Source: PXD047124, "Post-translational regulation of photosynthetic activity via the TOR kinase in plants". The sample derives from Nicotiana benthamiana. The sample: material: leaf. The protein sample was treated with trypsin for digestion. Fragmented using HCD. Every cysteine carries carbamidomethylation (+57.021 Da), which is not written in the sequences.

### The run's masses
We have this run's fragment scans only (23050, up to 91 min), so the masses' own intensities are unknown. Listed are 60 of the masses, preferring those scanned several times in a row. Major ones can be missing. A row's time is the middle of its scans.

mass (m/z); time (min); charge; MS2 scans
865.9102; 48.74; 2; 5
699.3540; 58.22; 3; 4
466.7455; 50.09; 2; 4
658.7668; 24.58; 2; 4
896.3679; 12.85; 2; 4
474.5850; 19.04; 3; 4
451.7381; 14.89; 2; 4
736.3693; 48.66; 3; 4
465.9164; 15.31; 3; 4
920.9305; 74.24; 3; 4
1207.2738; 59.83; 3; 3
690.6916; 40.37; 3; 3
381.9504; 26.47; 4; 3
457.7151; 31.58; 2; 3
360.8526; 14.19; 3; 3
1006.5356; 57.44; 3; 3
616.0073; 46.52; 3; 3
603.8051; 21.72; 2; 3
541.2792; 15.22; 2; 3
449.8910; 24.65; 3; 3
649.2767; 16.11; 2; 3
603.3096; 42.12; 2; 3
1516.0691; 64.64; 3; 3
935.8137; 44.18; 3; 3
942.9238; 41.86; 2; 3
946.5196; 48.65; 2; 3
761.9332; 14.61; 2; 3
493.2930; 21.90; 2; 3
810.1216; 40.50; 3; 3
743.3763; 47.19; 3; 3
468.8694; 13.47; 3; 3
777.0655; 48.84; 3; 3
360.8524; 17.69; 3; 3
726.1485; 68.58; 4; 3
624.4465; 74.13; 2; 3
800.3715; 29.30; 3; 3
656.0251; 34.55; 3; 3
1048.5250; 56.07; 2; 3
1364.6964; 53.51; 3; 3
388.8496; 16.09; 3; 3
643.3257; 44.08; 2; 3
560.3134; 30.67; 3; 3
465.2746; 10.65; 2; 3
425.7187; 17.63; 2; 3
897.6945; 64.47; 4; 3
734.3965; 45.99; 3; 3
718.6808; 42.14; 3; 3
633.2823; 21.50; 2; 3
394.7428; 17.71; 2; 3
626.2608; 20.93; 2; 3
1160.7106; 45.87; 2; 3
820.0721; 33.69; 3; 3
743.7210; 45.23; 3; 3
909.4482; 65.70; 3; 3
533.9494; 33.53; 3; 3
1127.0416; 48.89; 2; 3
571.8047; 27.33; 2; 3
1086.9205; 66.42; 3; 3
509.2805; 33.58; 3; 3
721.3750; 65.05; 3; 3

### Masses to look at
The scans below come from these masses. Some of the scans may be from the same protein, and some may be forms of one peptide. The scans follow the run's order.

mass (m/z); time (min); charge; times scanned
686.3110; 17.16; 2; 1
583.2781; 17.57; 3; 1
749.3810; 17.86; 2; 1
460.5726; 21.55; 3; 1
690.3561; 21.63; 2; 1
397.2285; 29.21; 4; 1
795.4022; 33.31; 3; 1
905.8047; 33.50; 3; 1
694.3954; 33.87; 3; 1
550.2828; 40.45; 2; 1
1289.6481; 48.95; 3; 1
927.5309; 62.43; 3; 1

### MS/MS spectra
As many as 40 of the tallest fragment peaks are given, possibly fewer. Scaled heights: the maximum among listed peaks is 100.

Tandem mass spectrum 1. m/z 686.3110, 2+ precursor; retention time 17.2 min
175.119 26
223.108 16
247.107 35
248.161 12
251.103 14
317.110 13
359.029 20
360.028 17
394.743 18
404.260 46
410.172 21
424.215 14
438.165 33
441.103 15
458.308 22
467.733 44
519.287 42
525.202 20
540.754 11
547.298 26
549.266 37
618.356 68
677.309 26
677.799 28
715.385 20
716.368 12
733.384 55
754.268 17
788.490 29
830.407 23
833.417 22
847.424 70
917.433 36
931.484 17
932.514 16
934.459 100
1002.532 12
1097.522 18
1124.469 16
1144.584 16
Interpretation: (-17.03)-QYYSNDVDRTK - high
Source protein: 2-oxoglutarate dehydrogenase, mitochondrial (LOC104244628, A0A1U7YGN8, Nicotiana sylvestris)
Explained peaks:
934.46	y8
847.42	y7
618.36	y5
733.38	y6
404.26	y3
467.73	y8^2
519.29	y4
549.27	y9^2
917.43	y8-17
247.11	a2
438.17	b3
677.80	parent-17^2
677.31	parent-18^2
830.41	y7-17
410.17	a3
525.20	b4
1097.52	y9
754.27	b6
223.11	internal-YS-28
1124.47	b9
251.10	internal-YS
424.22	y7^2
317.11	internal-SND
248.16	y2
540.75	y9-17^2

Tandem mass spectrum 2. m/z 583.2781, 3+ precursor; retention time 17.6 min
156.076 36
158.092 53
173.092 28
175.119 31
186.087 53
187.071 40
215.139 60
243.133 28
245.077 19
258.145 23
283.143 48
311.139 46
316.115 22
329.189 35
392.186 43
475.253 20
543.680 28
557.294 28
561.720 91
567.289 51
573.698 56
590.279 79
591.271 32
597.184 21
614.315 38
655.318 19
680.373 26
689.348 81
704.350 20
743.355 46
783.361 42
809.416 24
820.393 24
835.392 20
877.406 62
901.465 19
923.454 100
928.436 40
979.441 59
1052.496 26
Interpretation: KAEDLGEQGMVDEAQK - high
Source protein: RNA-binding protein Luc7-like 2 isoform X1 (LOC104233701, A0A1U7X6Y9, Nicotiana sylvestris)
Explained peaks:
689.35	y6
590.28	y5
877.41	y8
743.36	b7
928.44	b9
614.32	b6
557.29	b5
820.39	y7
258.15	y2-17
316.12	internal-AED
475.25	y4

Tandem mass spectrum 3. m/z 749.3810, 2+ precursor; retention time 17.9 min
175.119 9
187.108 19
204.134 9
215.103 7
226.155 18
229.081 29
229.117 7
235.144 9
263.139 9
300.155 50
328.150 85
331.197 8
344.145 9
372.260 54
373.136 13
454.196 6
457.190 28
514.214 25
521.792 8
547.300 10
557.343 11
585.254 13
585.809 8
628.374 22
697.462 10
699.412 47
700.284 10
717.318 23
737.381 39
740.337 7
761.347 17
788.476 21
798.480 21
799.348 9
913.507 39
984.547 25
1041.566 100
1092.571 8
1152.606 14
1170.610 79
Interpretation: (+42.01)-ADVEGADVAAGQPKK - high
Source protein: 40S ribosomal protein S15-like (LOC104234324, A0A1U7X1Z5, Nicotiana sylvestris)
Explained peaks:
1041.57	y11
328.15	b3
1170.61	y12
372.26	y3
300.16	a3
699.41	y7
913.51	y9
229.08	b2
457.19	b4
984.55	y10
514.21	b5
628.37	y6
798.48	y8
187.11	internal-DV-28
226.16	internal-PK
1152.61	y12-18
585.25	b6
373.14	internal-EGAD
557.34	y5
700.28	b7
799.35	b8
344.15	internal-DVE
585.81	y12^2
229.12	internal-VE
215.10	internal-DV

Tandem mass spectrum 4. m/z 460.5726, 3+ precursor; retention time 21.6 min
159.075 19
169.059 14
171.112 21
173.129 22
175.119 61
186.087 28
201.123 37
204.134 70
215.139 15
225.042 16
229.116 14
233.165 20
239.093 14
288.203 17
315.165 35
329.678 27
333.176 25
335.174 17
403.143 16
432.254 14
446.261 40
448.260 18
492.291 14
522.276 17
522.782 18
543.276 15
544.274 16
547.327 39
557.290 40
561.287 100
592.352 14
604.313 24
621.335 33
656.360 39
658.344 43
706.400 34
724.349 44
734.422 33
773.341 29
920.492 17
Interpretation: LKEADVYDLEGK - high
Source protein: RNA-binding protein Luc7-like 2 isoform X1 (LOC104233701, A0A1U7X6Y9, Nicotiana sylvestris)
Explained peaks:
561.29	y5
204.13	y2
724.35	y6
557.29	b5
446.26	y4
656.36	b6
315.17	y3-18
333.18	y3
543.28	y5-18

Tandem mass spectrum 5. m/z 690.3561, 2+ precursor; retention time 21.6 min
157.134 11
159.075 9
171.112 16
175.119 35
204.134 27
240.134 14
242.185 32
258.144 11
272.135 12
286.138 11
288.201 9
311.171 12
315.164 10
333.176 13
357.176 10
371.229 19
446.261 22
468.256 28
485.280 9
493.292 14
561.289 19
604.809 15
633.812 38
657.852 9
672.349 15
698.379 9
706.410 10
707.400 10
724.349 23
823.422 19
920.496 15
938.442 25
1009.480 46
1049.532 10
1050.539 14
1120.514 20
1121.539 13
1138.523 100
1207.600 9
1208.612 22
Same neutral mass as scan 4, at another charge and at about the same time. Recurring here: scan 4's y2, y3, y4, y5 and y6.
Interpretation: LKEADVYDLEGK - high
Source protein: RNA-binding protein Luc7-like 2 isoform X1 (LOC104233701, A0A1U7X6Y9, Nicotiana sylvestris)
Explained peaks:
1138.52	y10
1009.48	y9
633.81	y11^2
242.19	b2
204.13	y2
938.44	y8
724.35	y6
446.26	y4
1120.51	y10-18
371.23	b3
823.42	y7
561.29	y5
240.13	internal-KE-18
333.18	y3
286.14	internal-ADV
258.14	internal-KE
315.16	y3-18

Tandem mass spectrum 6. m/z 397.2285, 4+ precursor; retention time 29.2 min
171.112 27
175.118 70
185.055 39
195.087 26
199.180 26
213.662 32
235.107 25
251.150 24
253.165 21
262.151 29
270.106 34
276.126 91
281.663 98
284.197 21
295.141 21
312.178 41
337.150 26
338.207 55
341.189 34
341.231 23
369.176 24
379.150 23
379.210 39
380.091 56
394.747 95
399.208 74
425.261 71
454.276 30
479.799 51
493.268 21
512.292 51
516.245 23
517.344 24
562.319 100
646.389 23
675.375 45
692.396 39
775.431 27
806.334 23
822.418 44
Interpretation: IRALEEVEELRTK - fairly high
Source protein: RNA-binding protein Luc7-like 2 isoform X1 (LOC104233701, A0A1U7X6Y9, Nicotiana sylvestris)
Explained peaks:
379.21	y6-18^2
775.43	y6
517.34	y4
341.23	b3
646.39	y5
253.17	b2-17
493.27	y8-18^2

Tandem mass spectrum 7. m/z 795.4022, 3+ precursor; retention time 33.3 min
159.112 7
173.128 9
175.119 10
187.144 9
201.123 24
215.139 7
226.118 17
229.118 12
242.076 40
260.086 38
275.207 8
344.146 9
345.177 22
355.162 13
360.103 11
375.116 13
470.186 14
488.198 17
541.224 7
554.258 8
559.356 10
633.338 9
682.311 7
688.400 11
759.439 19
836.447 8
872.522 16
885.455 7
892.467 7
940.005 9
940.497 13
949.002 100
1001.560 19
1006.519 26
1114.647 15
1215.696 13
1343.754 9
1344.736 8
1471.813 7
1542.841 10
Interpretation: GSDIDPQEAQQTLELAEANVKK - high
Source protein: ATP synthase epsilon chain, chloroplastic (atpE, Q3C1J6, Nicotiana sylvestris)
Explained peaks:
949.00	y17^2
242.08	b3-18
260.09	b3
1006.52	y18^2
201.12	internal-DI-28
759.44	y7
1001.56	y9
488.20	b5
226.12	internal-PQ
872.52	y8
1114.65	y10
470.19	b5-18
1215.70	y11
355.16	b4-18
940.50	y17-17^2
229.12	internal-DI
688.40	y6
1542.84	y14
559.36	y5
1343.75	y12
187.14	internal-TL-28
940.01	y17-18^2
344.15	internal-DID
554.26	internal-PQEAQ
275.21	y2
836.45	y15^2
1471.81	y13
215.14	internal-TL
682.31	internal-PQEAQQ

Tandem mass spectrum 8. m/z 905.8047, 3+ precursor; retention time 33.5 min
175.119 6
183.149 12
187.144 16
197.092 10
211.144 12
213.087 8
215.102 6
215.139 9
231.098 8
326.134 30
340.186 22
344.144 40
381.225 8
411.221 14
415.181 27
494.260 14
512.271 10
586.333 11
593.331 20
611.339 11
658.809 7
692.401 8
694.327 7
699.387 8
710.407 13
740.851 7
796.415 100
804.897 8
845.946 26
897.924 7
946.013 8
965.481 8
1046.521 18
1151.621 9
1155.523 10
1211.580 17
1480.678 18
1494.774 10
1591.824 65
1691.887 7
Interpretation: (+42.01)-ATEAPIEATVVPPASAMETVAKQPHK - fairly high
Source protein: Eukaryotic translation initiation factor isoform 4E (eIF(iso)4E, U6BM52, Nicotiana benthamiana)
Explained peaks:
796.42	y15^2
1591.82	y15
344.14	b3
326.13	b3-18
415.18	b4
845.95	y16^2
340.19	internal-PIE
411.22	internal-EAPI
183.15	internal-PI-28
211.14	internal-PI
611.34	internal-PIEATV
197.09	b2-18
512.27	internal-PIEAT
1494.77	y14
231.10	internal-TE
381.23	y3
213.09	internal-TE-18
946.01	y18^2
215.10	b2

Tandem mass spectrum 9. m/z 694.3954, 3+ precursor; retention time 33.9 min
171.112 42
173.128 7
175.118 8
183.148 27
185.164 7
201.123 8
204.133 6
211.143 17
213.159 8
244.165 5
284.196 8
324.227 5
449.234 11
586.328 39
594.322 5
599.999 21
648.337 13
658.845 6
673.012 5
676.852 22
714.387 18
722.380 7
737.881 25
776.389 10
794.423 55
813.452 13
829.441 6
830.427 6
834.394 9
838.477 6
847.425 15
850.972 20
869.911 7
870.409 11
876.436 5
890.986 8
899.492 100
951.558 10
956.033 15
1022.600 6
Interpretation: AVLPIISGRDVIAQAQSGTGK - high
Source protein: RNA helicase (LOC104214871, A0A1U7VDB3, Nicotiana sylvestris)
Explained peaks:
899.49	y18^2
794.42	y16^2
171.11	b2
183.15	internal-LP-28
737.88	y15^2
600.00	y18^3
850.97	y17^2
211.14	internal-LP
847.43	y9
956.03	y19^2
449.23	y5
776.39	y8
201.12	internal-IS
213.16	internal-VL
284.20	b3
890.99	y18-17^2
185.16	internal-VL-28
173.13	internal-IS-28
1022.60	b10
204.13	y2
324.23	internal-LPI

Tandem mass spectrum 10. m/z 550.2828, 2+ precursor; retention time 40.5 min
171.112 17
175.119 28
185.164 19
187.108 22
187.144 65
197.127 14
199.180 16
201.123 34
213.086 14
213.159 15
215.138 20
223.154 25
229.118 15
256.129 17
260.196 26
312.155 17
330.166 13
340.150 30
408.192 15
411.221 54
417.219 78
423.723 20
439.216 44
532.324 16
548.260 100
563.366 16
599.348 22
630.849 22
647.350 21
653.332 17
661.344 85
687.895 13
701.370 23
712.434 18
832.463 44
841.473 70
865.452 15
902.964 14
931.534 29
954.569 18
Interpretation: (-17.03)-QLDVLMGANR - high
Source protein: RNA-binding protein Luc7-like 2 isoform X1 (LOC104233701, A0A1U7X6Y9, Nicotiana sylvestris)
Explained peaks:
548.26	y5
661.34	y6
417.22	y4
411.22	a4
439.22	b4
340.15	b3
175.12	y1
312.16	a3
197.13	a2

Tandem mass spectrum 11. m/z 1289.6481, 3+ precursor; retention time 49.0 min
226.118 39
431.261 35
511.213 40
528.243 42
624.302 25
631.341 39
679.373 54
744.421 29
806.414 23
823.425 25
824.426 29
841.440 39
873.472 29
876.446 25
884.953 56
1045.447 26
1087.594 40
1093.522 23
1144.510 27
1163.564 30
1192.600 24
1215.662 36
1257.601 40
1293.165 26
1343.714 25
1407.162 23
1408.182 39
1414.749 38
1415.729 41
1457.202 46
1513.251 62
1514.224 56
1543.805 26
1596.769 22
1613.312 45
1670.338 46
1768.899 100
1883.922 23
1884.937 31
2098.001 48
Interpretation: IGNNEITVLVNDAEKGSDIDPQEAQQTLELAEANVK picked at isotope +1 - fairly high
Source protein: ATP synthase epsilon chain, chloroplastic (atpE, Q3C1J6, Nicotiana sylvestris)
Explained peaks:
1768.90	y16
1513.25	y28^2
884.95	y16^2
2098.00	b20
1613.31	y30^2
528.24	b5
511.21	b5-17
1087.59	y10
631.34	y6
841.44	b8
226.12	internal-PQ
1414.75	y13
1215.66	y11
431.26	y4
1884.94	y17 M+1
873.47	y8
744.42	y7
824.43	b8-17
1543.81	y14
1343.71	y12
823.43	b8-18
876.45	y16-17^2
624.30	b6-17
1192.60	y22^2
1407.16	y26^2
1883.92	y17

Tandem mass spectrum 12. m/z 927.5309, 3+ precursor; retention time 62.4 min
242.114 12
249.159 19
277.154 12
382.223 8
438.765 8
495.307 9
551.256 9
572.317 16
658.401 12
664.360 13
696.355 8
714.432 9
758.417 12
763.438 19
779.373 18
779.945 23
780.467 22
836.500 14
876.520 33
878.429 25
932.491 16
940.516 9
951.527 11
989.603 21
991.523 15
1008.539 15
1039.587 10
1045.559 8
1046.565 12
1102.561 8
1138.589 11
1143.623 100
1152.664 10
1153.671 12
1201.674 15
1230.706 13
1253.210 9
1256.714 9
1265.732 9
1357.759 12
Interpretation: YLPPELQVVLISATLPNEILEITSK - fairly high
Source protein: RNA helicase (LOC104214871, A0A1U7VDB3, Nicotiana sylvestris)
Explained peaks:
1143.62	y10
249.16	a2
572.32	y10^2
758.42	y14^2
1046.57	y9
1153.67	b10 M+1
1357.76	y12
277.15	b2
1039.59	b9
1152.66	b10
940.52	b8
1256.71	y11
1265.73	b11
696.36	internal-PNEILE

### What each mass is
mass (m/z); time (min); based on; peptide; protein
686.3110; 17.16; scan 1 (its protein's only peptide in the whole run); (-17.03)-QYYSNDVDRTK; 2-oxoglutarate dehydrogenase, mitochondrial (A0A1U7YGN8) (rests on one peptide)
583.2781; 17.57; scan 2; KAEDLGEQGMVDEAQK; RNA-binding protein Luc7-like 2 isoform X1 (A0A1U7X6Y9)
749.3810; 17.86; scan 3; (+42.01)-ADVEGADVAAGQPKK; 40S ribosomal protein S15-like (A0A1U7X1Z5)
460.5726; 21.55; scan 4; LKEADVYDLEGK; RNA-binding protein Luc7-like 2 isoform X1 (A0A1U7X6Y9)
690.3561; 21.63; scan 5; LKEADVYDLEGK; RNA-binding protein Luc7-like 2 isoform X1 (A0A1U7X6Y9)
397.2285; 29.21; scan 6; IRALEEVEELRTK; RNA-binding protein Luc7-like 2 isoform X1 (A0A1U7X6Y9)
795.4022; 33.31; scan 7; GSDIDPQEAQQTLELAEANVKK; atpE
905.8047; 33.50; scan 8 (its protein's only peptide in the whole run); (+42.01)-ATEAPIEATVVPPASAMETVAKQPHK; eIF(iso)4E (rests on one peptide)
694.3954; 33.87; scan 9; AVLPIISGRDVIAQAQSGTGK; RNA helicase (A0A1U7VDB3)
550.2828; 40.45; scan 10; (-17.03)-QLDVLMGANR; RNA-binding protein Luc7-like 2 isoform X1 (A0A1U7X6Y9)
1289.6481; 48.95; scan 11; IGNNEITVLVNDAEKGSDIDPQEAQQTLELAEANVK picked at isotope +1; atpE
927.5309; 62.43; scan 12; YLPPELQVVLISATLPNEILEITSK; RNA helicase (A0A1U7VDB3)

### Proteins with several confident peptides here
- Scans 2, 4, 5, 6 and 10: 4 peptides of RNA-binding protein Luc7-like 2 isoform X1 (LOC104233701, A0A1U7X6Y9, Nicotiana sylvestris). These scans cover residues 7-16, 138-149, 154-166 and 218-233 of its 404 residues.
- Scans 7 and 11: 2 peptides of ATP synthase epsilon chain, chloroplastic (atpE, Q3C1J6, Nicotiana sylvestris). These scans cover residues 69-105 of its 133 residues.
- Scans 9 and 12: 2 peptides of RNA helicase (LOC104214871, A0A1U7VDB3, Nicotiana sylvestris). These scans cover residues 66-86 and 205-229 of its 409 residues.